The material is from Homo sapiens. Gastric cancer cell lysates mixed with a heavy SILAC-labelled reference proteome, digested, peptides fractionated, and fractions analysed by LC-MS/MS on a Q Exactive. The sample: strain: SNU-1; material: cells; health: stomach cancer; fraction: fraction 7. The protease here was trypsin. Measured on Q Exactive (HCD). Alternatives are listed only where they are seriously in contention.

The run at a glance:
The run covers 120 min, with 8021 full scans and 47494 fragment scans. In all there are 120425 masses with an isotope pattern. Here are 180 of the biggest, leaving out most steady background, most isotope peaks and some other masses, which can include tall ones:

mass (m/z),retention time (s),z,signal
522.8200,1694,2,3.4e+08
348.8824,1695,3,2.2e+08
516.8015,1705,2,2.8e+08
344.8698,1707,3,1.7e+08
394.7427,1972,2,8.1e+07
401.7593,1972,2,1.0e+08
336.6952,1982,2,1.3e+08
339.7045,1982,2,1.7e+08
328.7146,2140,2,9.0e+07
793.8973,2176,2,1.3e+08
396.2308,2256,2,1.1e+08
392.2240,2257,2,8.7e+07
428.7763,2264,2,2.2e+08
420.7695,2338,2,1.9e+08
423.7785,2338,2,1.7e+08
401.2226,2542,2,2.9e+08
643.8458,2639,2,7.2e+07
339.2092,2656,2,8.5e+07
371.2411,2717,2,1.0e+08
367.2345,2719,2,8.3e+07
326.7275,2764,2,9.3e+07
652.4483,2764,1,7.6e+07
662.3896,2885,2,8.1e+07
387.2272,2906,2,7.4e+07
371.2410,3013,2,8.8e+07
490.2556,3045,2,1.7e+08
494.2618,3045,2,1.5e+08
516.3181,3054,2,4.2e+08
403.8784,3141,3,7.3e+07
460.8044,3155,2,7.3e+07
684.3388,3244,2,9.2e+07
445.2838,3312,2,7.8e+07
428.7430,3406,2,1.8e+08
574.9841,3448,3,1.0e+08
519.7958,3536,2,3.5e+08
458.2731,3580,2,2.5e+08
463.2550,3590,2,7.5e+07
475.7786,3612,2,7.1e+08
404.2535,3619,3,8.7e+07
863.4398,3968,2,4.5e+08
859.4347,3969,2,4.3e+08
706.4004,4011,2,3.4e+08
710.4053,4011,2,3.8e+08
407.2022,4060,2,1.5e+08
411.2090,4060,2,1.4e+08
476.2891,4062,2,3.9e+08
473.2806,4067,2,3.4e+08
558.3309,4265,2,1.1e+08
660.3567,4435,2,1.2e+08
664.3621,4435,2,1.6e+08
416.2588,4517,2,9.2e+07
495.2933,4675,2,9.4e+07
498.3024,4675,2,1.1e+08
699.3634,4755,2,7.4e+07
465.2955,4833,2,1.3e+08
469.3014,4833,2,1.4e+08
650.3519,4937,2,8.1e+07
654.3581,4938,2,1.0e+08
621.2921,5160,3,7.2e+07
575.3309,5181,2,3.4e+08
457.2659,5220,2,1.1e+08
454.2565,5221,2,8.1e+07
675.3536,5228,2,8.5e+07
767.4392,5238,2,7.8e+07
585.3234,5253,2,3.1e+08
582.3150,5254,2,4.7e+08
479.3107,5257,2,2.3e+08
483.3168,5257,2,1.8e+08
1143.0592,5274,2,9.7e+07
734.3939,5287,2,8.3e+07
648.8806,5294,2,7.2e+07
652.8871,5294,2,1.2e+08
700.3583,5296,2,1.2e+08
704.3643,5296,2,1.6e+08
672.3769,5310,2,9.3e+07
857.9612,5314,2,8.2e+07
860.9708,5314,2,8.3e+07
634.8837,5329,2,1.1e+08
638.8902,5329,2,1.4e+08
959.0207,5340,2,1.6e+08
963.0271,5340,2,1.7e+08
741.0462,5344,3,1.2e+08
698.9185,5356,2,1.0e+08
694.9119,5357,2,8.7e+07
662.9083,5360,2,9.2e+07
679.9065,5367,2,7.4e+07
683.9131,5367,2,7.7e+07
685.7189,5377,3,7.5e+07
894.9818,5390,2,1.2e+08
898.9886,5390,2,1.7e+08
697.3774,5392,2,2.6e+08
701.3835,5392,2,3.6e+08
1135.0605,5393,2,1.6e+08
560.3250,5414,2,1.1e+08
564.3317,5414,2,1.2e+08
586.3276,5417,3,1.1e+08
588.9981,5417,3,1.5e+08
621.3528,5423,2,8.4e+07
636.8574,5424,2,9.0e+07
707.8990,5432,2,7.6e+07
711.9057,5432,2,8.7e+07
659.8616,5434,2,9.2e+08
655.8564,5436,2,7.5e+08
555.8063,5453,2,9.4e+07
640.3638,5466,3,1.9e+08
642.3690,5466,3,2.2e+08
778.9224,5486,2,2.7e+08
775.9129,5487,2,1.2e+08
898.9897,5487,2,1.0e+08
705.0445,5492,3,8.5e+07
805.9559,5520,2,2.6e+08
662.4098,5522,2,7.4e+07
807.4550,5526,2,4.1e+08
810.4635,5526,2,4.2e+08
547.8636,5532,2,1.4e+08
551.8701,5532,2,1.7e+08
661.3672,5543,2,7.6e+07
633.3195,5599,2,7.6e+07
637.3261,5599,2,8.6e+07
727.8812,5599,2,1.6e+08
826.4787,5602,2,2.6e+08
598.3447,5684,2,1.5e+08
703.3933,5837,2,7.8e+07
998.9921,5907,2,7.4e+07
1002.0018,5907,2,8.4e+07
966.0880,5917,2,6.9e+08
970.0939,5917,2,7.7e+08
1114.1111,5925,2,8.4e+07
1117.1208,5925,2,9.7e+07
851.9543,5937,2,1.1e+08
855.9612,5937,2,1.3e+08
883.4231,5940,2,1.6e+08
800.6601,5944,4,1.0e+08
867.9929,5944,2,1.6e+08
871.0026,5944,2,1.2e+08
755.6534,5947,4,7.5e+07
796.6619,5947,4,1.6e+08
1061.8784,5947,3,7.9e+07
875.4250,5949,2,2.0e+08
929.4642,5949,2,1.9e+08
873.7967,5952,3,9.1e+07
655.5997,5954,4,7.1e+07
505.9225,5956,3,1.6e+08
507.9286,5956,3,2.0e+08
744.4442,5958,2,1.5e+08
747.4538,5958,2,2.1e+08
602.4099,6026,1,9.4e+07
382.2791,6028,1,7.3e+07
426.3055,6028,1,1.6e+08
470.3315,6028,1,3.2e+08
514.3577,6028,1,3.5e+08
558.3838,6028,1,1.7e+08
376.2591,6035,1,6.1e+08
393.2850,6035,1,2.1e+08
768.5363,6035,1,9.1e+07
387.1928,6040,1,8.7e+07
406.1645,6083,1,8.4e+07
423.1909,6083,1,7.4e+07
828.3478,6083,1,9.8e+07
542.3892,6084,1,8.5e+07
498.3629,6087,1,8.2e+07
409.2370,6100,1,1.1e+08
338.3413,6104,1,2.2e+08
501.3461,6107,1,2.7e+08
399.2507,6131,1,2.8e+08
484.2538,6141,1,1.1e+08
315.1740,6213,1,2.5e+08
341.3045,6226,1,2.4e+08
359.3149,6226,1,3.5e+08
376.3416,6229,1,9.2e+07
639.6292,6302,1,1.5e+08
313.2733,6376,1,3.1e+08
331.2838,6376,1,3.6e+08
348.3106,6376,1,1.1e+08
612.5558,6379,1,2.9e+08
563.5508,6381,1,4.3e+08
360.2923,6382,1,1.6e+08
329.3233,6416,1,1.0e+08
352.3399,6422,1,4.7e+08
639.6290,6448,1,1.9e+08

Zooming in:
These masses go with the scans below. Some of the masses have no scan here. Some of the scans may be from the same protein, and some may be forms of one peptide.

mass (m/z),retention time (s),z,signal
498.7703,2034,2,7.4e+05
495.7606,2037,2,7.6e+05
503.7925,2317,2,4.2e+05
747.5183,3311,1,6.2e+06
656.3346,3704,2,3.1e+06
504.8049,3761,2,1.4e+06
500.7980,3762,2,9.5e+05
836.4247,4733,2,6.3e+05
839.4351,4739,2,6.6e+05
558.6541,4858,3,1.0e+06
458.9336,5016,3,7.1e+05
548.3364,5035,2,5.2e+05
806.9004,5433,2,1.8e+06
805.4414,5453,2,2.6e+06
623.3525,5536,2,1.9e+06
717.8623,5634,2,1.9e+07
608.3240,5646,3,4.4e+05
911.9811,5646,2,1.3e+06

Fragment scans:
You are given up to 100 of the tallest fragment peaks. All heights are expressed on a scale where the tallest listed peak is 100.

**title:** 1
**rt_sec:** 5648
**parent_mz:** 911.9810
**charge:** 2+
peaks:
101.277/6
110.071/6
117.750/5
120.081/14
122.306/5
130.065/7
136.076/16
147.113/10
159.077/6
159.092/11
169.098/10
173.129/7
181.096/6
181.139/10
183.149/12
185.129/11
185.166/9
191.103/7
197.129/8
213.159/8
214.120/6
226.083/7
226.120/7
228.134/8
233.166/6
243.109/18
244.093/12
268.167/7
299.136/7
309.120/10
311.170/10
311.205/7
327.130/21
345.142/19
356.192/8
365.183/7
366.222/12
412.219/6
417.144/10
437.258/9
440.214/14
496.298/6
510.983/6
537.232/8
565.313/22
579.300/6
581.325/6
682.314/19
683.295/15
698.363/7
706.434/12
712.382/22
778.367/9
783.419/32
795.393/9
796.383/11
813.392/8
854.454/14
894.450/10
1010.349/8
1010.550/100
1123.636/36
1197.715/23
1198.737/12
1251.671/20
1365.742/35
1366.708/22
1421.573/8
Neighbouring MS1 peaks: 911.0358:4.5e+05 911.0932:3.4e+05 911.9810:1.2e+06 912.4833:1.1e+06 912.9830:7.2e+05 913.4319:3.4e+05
Peak annotations: 181.14 y1, 366.22 y3, 437.26 y4, 565.31 y6, 712.38 y7, 783.42 y8, 854.45 y9, 1010.55 y11, 1123.64 y12, 1251.67 y13, 1365.74 y14, 244.09 b2, 345.14 b3, 894.45 y10-NH3, 226.08 b2-H2O, 327.13 b3-H2O, 440.21 b4-H2O, 682.31 b6-H2O, 683.30 b6-NH3, 795.39 b7-H2O, 796.38 b7-NH3, 185.17 int(LV-CO), 213.16 int(LV), 228.13 int(LN), 243.11 int(NQ), 356.19 int(LNQ), 120.08 imm(F)
Putative IDs:
* ENTLNQLVGAAFGAAGQR(+6), probability 99%
Source protein: Methylmalonate-semialdehyde/malonate-semialdehyde dehydrogenase [acylating], mitochondrial (ALDH6A1, Q02252)

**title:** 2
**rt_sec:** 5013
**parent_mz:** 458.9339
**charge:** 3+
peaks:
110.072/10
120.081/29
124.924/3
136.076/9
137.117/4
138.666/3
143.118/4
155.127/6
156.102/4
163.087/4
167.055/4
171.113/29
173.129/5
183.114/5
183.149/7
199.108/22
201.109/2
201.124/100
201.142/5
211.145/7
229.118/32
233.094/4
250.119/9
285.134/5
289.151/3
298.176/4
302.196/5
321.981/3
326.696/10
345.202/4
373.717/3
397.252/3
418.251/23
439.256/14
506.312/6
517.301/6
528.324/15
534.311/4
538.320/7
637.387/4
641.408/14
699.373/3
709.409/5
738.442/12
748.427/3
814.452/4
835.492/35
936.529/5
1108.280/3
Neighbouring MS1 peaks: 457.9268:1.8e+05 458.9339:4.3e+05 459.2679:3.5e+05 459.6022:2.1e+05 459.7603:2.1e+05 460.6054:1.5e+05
Peak annotations: 155.13 y1, 302.20 y2, 538.32 y4, 637.39 y5, 738.44 y6, 835.49 y7, 418.25 y7 2+, 517.30 y9 2+, 345.20 y9 3+, 229.12 b2, 439.26 b4, 137.12 y1-H2O, 201.12 a2, 171.11 int(PT-CO), 183.15 int(LP-CO), 199.11 int(PT), 211.15 int(LP), 285.13 int(HF), 298.18 int(PTV), 110.07 imm(H), 120.08 imm(F)
Putative IDs:
* DILPTPTVVHFK(+8), probability 99%
Source protein: Tensin-4 (TNS4, Q8IZW8)

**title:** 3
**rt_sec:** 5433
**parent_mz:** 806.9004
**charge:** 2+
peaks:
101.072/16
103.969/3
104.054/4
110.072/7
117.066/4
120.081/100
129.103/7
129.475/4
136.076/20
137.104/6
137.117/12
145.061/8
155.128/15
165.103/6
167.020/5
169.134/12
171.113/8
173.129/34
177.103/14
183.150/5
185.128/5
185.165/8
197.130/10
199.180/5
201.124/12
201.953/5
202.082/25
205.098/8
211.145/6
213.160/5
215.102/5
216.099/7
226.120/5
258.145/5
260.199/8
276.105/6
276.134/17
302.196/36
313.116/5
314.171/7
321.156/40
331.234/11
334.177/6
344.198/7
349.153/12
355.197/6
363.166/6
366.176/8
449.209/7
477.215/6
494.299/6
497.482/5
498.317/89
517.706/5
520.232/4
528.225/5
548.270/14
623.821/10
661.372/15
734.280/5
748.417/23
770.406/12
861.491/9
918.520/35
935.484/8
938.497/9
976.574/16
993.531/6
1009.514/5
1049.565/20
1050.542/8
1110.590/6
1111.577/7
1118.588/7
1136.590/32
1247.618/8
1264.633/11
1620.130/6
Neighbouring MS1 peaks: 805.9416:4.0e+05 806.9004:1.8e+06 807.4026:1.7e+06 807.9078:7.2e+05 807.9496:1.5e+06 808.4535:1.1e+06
Peak annotations: 155.13 y1, 302.20 y2, 498.32 y4, 661.37 y5, 748.42 y6, 861.49 y7, 918.52 y8, 1049.57 y9, 1136.59 y10, 1264.63 y11, 145.06 b2, 202.08 b3, 349.15 b4, 477.22 b5, 137.12 y1-H2O, 1118.59 y10-H2O, 1247.62 y11-NH3, 623.82 y11-H2O 2+, 734.28 b8-H2O, 117.07 a2, 321.16 a4, 169.13 int(PV-CO), 171.11 int(GL), 173.13 int(LS-CO), 177.10 int(GF-CO), 197.13 int(PV), 201.12 int(LS), 205.10 int(GF), 216.10 int(QS), 258.15 int(GLS), 276.13 int(FQ), 344.20 int(PVF), 363.17 int(FQS), 101.07 imm(Q), 104.05 imm(M), 120.08 imm(F), 136.08 imm(Y)
Putative IDs:
* SGGFQSMGLSYPVFK(+8), probability 99%
Source protein: ATP-dependent RNA helicase DDX54 (DDX54, Q8TDD1)

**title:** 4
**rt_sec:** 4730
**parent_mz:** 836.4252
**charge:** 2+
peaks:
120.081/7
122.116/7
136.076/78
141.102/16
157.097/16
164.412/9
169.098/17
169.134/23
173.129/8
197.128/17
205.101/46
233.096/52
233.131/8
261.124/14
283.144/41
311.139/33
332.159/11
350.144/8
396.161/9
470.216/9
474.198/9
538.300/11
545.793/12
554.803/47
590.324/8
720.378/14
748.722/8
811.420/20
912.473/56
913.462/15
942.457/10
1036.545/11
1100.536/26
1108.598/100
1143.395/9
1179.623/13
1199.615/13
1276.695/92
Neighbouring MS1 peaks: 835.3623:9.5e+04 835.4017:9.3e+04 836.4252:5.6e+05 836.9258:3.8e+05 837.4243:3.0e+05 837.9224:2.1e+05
Peak annotations: 538.30 y4, 811.42 y7, 912.47 y8, 1108.60 y10, 554.80 y10 2+, 1179.62 y11, 590.32 y11 2+, 1276.70 y12, 720.38 y13 2+, 233.10 b2, 396.16 b3, 545.79 y10-H2O 2+, 205.10 a2, 141.10 int(PA-CO), 169.10 int(PA), 169.13 int(PV-CO), 197.13 int(PV), 261.12 int(YP), 332.16 int(YPA), 136.08 imm(Y)
Putative IDs:
* TMYPAPVTSSVYLSR, probability 99%
Source protein: Elongator complex protein 1 (ELP1, O95163)

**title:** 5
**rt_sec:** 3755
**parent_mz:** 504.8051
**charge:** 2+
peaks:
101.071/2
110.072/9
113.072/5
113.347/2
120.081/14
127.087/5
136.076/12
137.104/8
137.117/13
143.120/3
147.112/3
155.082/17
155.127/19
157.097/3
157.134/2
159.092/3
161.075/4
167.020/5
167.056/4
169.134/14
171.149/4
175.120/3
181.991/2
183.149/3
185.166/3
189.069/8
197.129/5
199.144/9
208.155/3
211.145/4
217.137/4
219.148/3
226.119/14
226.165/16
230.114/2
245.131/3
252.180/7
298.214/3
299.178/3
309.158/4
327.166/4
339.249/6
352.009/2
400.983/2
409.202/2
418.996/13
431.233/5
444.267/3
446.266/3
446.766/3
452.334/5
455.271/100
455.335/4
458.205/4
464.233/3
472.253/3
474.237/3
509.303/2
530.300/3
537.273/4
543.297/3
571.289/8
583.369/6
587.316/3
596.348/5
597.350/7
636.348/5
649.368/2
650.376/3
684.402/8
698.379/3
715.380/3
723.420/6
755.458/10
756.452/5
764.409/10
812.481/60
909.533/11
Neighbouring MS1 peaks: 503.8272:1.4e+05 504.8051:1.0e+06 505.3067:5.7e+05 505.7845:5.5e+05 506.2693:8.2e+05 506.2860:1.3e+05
Peak annotations: 155.13 y1, 226.17 y2, 339.25 y3, 452.33 y4, 583.37 y5, 755.46 y7, 812.48 y8, 909.53 y9, 455.27 y9 2+, 197.13 b2, 137.12 y1-H2O, 208.16 y2-H2O, 446.27 y9-H2O 2+, 169.13 a2, 127.09 int(PG-CO), 155.08 int(PG), 217.14 int(ML-CO), 226.12 int(PGA), 230.11 int(GAT), 245.13 int(ML), 298.21 int(LLA), 327.17 int(PGAT), 458.21 int(PGATM), 571.29 int(PGATML), 446.77 y9-H2O 2+ isotope
Putative IDs:
* VPGATMLLAK(+8), probability 99%
Source protein: Methylmalonate-semialdehyde/malonate-semialdehyde dehydrogenase [acylating], mitochondrial (ALDH6A1, Q02252)

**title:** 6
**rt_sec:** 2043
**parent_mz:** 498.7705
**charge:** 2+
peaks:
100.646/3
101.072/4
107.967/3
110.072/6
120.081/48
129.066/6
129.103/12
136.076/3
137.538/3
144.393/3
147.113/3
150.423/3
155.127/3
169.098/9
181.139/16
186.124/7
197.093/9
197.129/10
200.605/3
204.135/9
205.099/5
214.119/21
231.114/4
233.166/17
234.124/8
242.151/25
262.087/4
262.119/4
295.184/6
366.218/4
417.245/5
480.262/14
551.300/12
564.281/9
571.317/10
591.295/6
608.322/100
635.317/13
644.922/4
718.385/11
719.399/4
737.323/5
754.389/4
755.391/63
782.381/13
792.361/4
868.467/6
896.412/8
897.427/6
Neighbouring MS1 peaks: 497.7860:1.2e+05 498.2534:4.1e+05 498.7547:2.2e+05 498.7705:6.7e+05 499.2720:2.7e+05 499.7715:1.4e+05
Peak annotations: 181.14 y1, 295.18 y2, 366.22 y3, 480.26 y4, 551.30 y5, 608.32 y6, 755.39 y7, 868.47 y8, 129.07 b2, 242.15 b3, 591.30 y6-NH3, 101.07 a2, 205.10 int(FG), 120.08 imm(F)
Putative IDs:
* GALFGANANR(+6), probability 99%
Source protein: V-type proton ATPase subunit E 1 (ATP6V1E1, P36543)

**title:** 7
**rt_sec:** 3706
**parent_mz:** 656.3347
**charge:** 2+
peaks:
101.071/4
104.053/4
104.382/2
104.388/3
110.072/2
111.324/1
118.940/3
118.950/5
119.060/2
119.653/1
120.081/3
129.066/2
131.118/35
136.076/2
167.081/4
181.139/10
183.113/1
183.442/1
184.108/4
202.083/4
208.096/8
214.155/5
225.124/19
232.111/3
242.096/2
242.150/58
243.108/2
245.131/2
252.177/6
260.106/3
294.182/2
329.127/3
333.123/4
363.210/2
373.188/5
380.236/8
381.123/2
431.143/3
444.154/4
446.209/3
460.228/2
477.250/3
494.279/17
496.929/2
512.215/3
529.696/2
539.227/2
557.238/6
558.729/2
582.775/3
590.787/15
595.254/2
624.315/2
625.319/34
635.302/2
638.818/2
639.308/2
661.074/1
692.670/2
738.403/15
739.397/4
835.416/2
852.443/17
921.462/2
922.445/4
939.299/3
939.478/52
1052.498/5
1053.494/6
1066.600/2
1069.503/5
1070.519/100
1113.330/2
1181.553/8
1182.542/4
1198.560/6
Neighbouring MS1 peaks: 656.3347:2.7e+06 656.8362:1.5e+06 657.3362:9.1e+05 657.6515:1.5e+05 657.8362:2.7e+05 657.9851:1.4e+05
Peak annotations: 181.14 y1, 252.18 y2, 380.24 y3, 494.28 y4, 625.32 y5, 738.40 y6, 852.44 y7, 939.48 y8, 1070.52 y9, 242.15 b2, 373.19 b3, 460.23 b4, 363.21 y3-NH3, 477.25 y4-NH3, 835.42 y7-NH3, 921.46 y8-H2O, 922.45 y8-NH3, 1053.49 y9-NH3, 1181.55 y10-NH3, 590.79 y10-H2O 2+, 225.12 b2-NH3, 557.24 b5-NH3, 214.16 a2, 202.08 int(SN), 232.11 int(QM-CO), 243.11 int(NQ), 245.13 int(LM), 260.11 int(QM), 333.12 int(MSN), 446.21 int(MSNL), 101.07 imm(Q), 104.05 imm(M)
Putative IDs:
* IQMSNLMNQAR(+6), probability 99%
Source protein: V-type proton ATPase subunit E 1 (ATP6V1E1, P36543)

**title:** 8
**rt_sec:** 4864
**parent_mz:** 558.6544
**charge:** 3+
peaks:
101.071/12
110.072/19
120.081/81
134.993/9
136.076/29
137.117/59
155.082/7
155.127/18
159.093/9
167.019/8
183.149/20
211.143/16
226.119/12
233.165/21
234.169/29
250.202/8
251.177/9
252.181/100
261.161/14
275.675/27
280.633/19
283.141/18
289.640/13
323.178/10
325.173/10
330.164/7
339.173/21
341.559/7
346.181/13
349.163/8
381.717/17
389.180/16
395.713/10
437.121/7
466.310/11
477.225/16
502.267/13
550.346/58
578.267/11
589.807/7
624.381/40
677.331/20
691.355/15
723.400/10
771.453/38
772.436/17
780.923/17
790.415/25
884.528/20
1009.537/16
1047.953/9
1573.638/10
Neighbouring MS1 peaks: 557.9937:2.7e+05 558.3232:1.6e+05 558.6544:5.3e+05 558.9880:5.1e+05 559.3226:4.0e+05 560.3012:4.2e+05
Peak annotations: 155.13 y1, 252.18 y2, 466.31 y4, 624.38 y6, 771.45 y7, 884.53 y8, 780.92 y15 2+, 211.14 b2, 691.36 b7, 346.18 b7 2+, 790.42 b8, 395.71 b8 2+, 137.12 y1-H2O, 234.17 y2-H2O, 723.40 y14-H2O 2+, 772.44 y15-NH3 2+, 183.15 a2, 155.08 int(PG), 233.17 int(LF-CO), 261.16 int(LF), 349.16 int(PGGH), 578.27 int(PGGHQT), 101.07 imm(Q), 110.07 imm(H), 120.08 imm(F)
Putative IDs:
* LPGGHQTVLFSATLPK(+8), probability 99%
Source protein: ATP-dependent RNA helicase DDX54 (DDX54, Q8TDD1)

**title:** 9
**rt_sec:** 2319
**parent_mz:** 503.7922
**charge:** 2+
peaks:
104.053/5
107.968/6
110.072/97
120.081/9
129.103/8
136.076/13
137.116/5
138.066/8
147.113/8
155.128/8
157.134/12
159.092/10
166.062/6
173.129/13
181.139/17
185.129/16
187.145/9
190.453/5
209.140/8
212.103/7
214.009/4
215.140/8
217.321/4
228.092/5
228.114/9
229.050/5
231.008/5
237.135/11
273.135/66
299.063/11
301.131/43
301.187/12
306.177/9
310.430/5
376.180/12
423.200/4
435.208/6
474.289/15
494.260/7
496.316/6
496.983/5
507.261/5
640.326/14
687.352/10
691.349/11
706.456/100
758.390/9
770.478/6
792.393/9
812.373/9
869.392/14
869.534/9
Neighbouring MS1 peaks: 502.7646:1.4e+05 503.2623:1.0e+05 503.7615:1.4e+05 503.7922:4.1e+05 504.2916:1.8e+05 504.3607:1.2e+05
Peak annotations: 181.14 y1, 496.32 y4, 706.46 y6, 869.53 y7, 301.13 b2, 273.14 a2, 187.15 int(LT-CO), 215.14 int(LT), 110.07 imm(H), 136.08 imm(Y)
Putative IDs:
* HYPLTTLR(+6), probability 95%
Source protein: Tensin-4 (TNS4, Q8IZW8)

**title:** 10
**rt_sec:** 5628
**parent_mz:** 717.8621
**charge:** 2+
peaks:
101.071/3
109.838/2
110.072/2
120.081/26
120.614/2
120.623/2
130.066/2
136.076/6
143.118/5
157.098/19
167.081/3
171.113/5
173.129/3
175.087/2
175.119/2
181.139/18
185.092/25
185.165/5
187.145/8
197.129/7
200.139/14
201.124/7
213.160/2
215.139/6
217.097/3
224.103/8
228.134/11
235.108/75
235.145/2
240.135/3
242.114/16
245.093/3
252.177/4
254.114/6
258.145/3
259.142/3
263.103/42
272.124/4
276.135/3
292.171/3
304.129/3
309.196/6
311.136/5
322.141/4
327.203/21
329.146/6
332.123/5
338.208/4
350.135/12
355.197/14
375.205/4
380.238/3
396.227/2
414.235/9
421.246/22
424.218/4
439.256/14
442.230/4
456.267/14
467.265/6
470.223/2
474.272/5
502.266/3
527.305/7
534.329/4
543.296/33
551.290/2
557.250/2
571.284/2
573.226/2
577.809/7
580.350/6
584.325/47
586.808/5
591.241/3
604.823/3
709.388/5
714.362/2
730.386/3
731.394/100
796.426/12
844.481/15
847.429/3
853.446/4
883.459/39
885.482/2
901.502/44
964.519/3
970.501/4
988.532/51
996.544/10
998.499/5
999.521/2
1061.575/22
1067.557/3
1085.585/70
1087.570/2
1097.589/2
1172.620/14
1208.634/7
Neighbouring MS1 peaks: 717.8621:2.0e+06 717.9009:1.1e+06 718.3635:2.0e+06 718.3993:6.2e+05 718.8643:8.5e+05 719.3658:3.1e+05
Peak annotations: 181.14 y1, 309.20 y2, 456.27 y3, 527.31 y4, 584.33 y5, 731.39 y6, 844.48 y7, 901.50 y8, 988.53 y9, 1085.59 y10, 543.30 y10 2+, 1172.62 y11, 586.81 y11 2+, 263.10 b2, 350.14 b3, 591.24 b6, 292.17 y2-NH3, 714.36 y6-NH3, 577.81 y11-H2O 2+, 245.09 b2-H2O, 332.12 b3-H2O, 573.23 b6-H2O, 235.11 a2, 322.14 a3, 143.12 int(GI-CO), 157.10 int(SP-CO), 167.08 int(SP-H2O), 171.11 int(GI), 185.09 int(SP), 224.10 int(PSG-H2O), 240.14 int(SGI-H2O), 242.11 int(PSG), 254.11 int(SPS-H2O), 258.15 int(SGI), 272.12 int(SPS), 276.14 int(FQ), 329.15 int(SPSG), 355.20 int(PSGI), 375.21 int(GIFG), 502.27 int(PSGIF), 101.07 imm(Q), 120.08 imm(F)
Putative IDs:
* DFSPSGIFGAFQR(+6), probability 99%
Source protein: ATP synthase F(0) complex subunit f, mitochondrial (ATP5MF, P56134)

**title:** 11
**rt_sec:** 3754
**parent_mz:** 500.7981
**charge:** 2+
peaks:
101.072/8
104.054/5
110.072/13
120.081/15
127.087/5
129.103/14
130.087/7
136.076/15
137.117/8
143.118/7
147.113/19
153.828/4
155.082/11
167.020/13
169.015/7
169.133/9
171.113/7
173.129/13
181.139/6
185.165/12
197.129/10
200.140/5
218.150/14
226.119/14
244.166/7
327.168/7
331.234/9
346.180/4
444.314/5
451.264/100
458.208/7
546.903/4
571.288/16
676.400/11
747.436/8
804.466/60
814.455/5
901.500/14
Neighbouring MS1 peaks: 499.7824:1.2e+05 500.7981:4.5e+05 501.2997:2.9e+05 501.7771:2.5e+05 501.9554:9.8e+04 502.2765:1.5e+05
Compared with scan 5, this peptide measures about 8.01 Da lighter. Recurring here: scan 5's b2. Moved by the same mass: scan 5's y1 to 147.11, y2 to 218.15, y3 to 331.23, y4 to 444.31, y7 to 747.44.
Peak annotations: 147.11 y1, 218.15 y2, 331.23 y3, 444.31 y4, 676.40 y6, 747.44 y7, 804.47 y8, 451.26 y9 2+, 197.13 b2, 129.10 y1-H2O, 130.09 y1-NH3, 200.14 y2-H2O, 169.13 a2, 127.09 int(PG-CO), 155.08 int(PG), 226.12 int(PGA), 327.17 int(PGAT), 346.18 int(TML), 458.21 int(PGATM), 571.29 int(PGATML), 104.05 imm(M)
Putative IDs:
* VPGATMLLAK, probability 99%
Source protein: Methylmalonate-semialdehyde/malonate-semialdehyde dehydrogenase [acylating], mitochondrial (ALDH6A1, Q02252)

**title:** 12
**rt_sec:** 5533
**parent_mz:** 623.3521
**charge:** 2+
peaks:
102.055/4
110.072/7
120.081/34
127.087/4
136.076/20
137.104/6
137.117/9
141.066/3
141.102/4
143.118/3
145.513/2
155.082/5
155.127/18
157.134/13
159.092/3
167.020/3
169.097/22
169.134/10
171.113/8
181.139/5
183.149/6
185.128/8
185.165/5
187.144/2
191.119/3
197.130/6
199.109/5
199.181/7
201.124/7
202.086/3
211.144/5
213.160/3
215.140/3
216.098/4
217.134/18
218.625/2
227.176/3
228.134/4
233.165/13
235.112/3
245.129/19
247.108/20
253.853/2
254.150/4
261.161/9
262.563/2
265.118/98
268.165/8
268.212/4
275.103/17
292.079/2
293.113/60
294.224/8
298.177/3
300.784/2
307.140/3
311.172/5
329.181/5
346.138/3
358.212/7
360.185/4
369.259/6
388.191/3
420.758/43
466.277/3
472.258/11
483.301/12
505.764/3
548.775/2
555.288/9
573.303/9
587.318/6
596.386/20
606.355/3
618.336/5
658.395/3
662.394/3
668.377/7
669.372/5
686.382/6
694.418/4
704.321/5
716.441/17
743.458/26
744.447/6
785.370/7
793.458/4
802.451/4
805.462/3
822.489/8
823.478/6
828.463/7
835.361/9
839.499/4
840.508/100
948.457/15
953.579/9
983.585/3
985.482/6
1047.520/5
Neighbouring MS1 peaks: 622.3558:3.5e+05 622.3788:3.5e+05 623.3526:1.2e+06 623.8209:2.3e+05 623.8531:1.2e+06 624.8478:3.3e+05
Peak annotations: 155.13 y1, 268.21 y2, 369.26 y3, 483.30 y4, 596.39 y5, 743.46 y6, 840.51 y7, 420.76 y7 2+, 953.58 y8, 293.11 b2, 137.12 y1-H2O, 466.28 y4-NH3, 822.49 y7-H2O, 823.48 y7-NH3, 275.10 b2-H2O, 388.19 b3-H2O, 102.06 a1, 265.12 a2, 183.15 int(LP-CO), 187.14 int(TL-CO), 197.13 int(TL-H2O), 211.14 int(LP), 215.14 int(TL), 216.10 int(NT), 217.13 int(PF-CO), 228.13 int(LN), 233.17 int(FL-CO), 245.13 int(PF), 261.16 int(FL), 311.17 int(LNT-H2O), 329.18 int(LNT), 358.21 int(LPF), 472.26 int(PFLN), 573.30 int(PFLNT), 120.08 imm(F), 136.08 imm(Y)
Putative IDs:
* EYLPFLNTLK(+8), probability 99%
Source protein: Elongator complex protein 1 (ELP1, O95163)

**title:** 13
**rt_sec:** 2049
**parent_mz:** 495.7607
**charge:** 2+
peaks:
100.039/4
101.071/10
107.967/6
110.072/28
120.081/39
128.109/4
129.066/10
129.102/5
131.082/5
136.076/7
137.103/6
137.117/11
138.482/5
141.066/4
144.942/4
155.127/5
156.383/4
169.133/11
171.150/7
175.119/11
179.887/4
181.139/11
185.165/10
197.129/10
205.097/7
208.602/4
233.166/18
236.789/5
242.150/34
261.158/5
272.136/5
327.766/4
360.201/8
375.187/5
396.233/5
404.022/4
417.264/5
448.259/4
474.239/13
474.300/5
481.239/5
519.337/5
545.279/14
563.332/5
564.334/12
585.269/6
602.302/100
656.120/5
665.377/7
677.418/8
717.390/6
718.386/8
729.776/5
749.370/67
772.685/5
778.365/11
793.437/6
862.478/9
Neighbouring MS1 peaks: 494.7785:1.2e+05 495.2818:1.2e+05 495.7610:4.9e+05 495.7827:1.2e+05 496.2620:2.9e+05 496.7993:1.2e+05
Against scan 6, this peptide measures about 6.02 Da lighter. Shared peaks include scan 6's b2 and b3. Shifted by that mass: scan 6's y1 to 175.12, y3 to 360.20, y4 to 474.24, y5 to 545.28, y6 to 602.30.
Peak annotations: 175.12 y1, 360.20 y3, 474.24 y4, 545.28 y5, 602.30 y6, 749.37 y7, 375.19 y7 2+, 129.07 b2, 242.15 b3, 272.14 y2-NH3, 585.27 y6-NH3, 101.07 a2, 205.10 int(FG), 120.08 imm(F)
Putative IDs:
* GALFGANANR, probability 99%
Source protein: V-type proton ATPase subunit E 1 (ATP6V1E1, P36543)

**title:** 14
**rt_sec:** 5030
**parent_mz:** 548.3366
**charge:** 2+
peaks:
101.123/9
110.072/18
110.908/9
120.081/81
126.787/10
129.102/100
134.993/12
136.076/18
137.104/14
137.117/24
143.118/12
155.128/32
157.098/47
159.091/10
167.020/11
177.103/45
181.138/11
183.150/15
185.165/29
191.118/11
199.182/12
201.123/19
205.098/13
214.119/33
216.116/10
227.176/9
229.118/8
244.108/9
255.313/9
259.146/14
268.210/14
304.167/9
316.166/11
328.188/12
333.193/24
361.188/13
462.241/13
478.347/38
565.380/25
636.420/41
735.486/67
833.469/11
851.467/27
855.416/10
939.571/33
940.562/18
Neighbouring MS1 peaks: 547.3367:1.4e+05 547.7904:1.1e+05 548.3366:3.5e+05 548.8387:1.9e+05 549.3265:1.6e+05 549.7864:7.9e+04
Peak annotations: 155.13 y1, 268.21 y2, 478.35 y4, 565.38 y5, 636.42 y6, 735.49 y7, 939.57 y9, 157.10 b2, 214.12 b3, 361.19 b4, 137.12 y1-H2O, 129.10 a2, 333.19 a4, 177.10 int(GF-CO), 199.18 int(LL-CO), 205.10 int(GF), 227.18 int(LL), 304.17 int(VGF), 120.08 imm(F)
Putative IDs:
* GVGFVASPLLK(+8), probability 99%
Source protein: Arylsulfatase B (ARSB, P15848)

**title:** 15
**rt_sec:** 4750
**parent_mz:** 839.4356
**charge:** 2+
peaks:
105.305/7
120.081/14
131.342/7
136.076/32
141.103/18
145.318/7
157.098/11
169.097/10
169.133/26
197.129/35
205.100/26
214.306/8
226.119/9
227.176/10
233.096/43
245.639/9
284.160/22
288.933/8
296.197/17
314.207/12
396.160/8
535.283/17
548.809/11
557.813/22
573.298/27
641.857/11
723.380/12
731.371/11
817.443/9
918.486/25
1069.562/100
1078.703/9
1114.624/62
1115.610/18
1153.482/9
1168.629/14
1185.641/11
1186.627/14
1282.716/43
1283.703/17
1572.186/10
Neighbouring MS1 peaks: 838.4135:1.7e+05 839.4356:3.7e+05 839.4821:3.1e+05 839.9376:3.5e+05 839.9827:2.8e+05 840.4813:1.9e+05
Relative to scan 4, this peptide measures about 6.02 Da heavier. The peaks in common include that scan's b2 and b3. Shifted by that mass, divided by the ion's charge: scan 4's y7 to 817.44, y8 to 918.49, y10 to 1114.62, y10 2+ to 557.81, y11 to 1185.64.
Peak annotations: 817.44 y7, 918.49 y8, 1114.62 y10, 557.81 y10 2+, 1185.64 y11, 1282.72 y12, 641.86 y12 2+, 723.38 y13 2+, 233.10 b2, 396.16 b3, 548.81 y10-H2O 2+, 1168.63 y11-NH3, 205.10 a2, 141.10 int(PA-CO), 169.10 int(PA), 169.13 int(PV-CO), 197.13 int(PV), 136.08 imm(Y)
Putative IDs:
* TMYPAPVTSSVYLSR(+6), probability 90%
Source protein: Elongator complex protein 1 (ELP1, O95163)

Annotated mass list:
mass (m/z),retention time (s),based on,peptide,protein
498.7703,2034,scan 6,GALFGANANR(+6),ATP6V1E1
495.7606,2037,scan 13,GALFGANANR,ATP6V1E1
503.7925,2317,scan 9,HYPLTTLR(+6),TNS4
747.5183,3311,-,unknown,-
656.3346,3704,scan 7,IQMSNLMNQAR(+6),ATP6V1E1
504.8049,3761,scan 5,VPGATMLLAK(+8),ALDH6A1
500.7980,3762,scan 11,VPGATMLLAK,ALDH6A1
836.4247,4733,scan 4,TMYPAPVTSSVYLSR,ELP1
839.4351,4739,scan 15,TMYPAPVTSSVYLSR(+6),ELP1
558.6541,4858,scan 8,LPGGHQTVLFSATLPK(+8),DDX54
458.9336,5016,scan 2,DILPTPTVVHFK(+8),TNS4
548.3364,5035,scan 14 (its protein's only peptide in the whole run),GVGFVASPLLK(+8),ARSB (rests on one peptide)
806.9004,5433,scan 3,SGGFQSMGLSYPVFK(+8),DDX54
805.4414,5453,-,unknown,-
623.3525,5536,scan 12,EYLPFLNTLK(+8),ELP1
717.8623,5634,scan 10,DFSPSGIFGAFQR(+6),ATP5MF
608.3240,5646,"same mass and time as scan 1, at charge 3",ENTLNQLVGAAFGAAGQR(+6),ALDH6A1
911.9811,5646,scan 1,ENTLNQLVGAAFGAAGQR(+6),ALDH6A1

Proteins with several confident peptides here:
- Scans 1, 5 and 11: 2 peptides of Methylmalonate-semialdehyde/malonate-semialdehyde dehydrogenase [acylating], mitochondrial (ALDH6A1, Q02252). These scans cover residues 214-223 and 299-316 of its 535 residues.
- Scans 2 and 9: 2 peptides of Tensin-4 (TNS4, Q8IZW8). These scans cover residues 612-623 and 643-650 of its 715 residues.
- Scans 3 and 8: 2 peptides of ATP-dependent RNA helicase DDX54 (DDX54, Q8TDD1). These scans cover residues 95-109 and 268-283 of its 881 residues.
- Scans 4, 12 and 15: 2 peptides of Elongator complex protein 1 (ELP1, O95163). These scans cover residues 795-809 and 916-925 of its 1332 residues.
- Scans 6, 7 and 13: 2 peptides of V-type proton ATPase subunit E 1 (ATP6V1E1, P36543). These scans cover residues 70-80 and 213-222 of its 226 residues.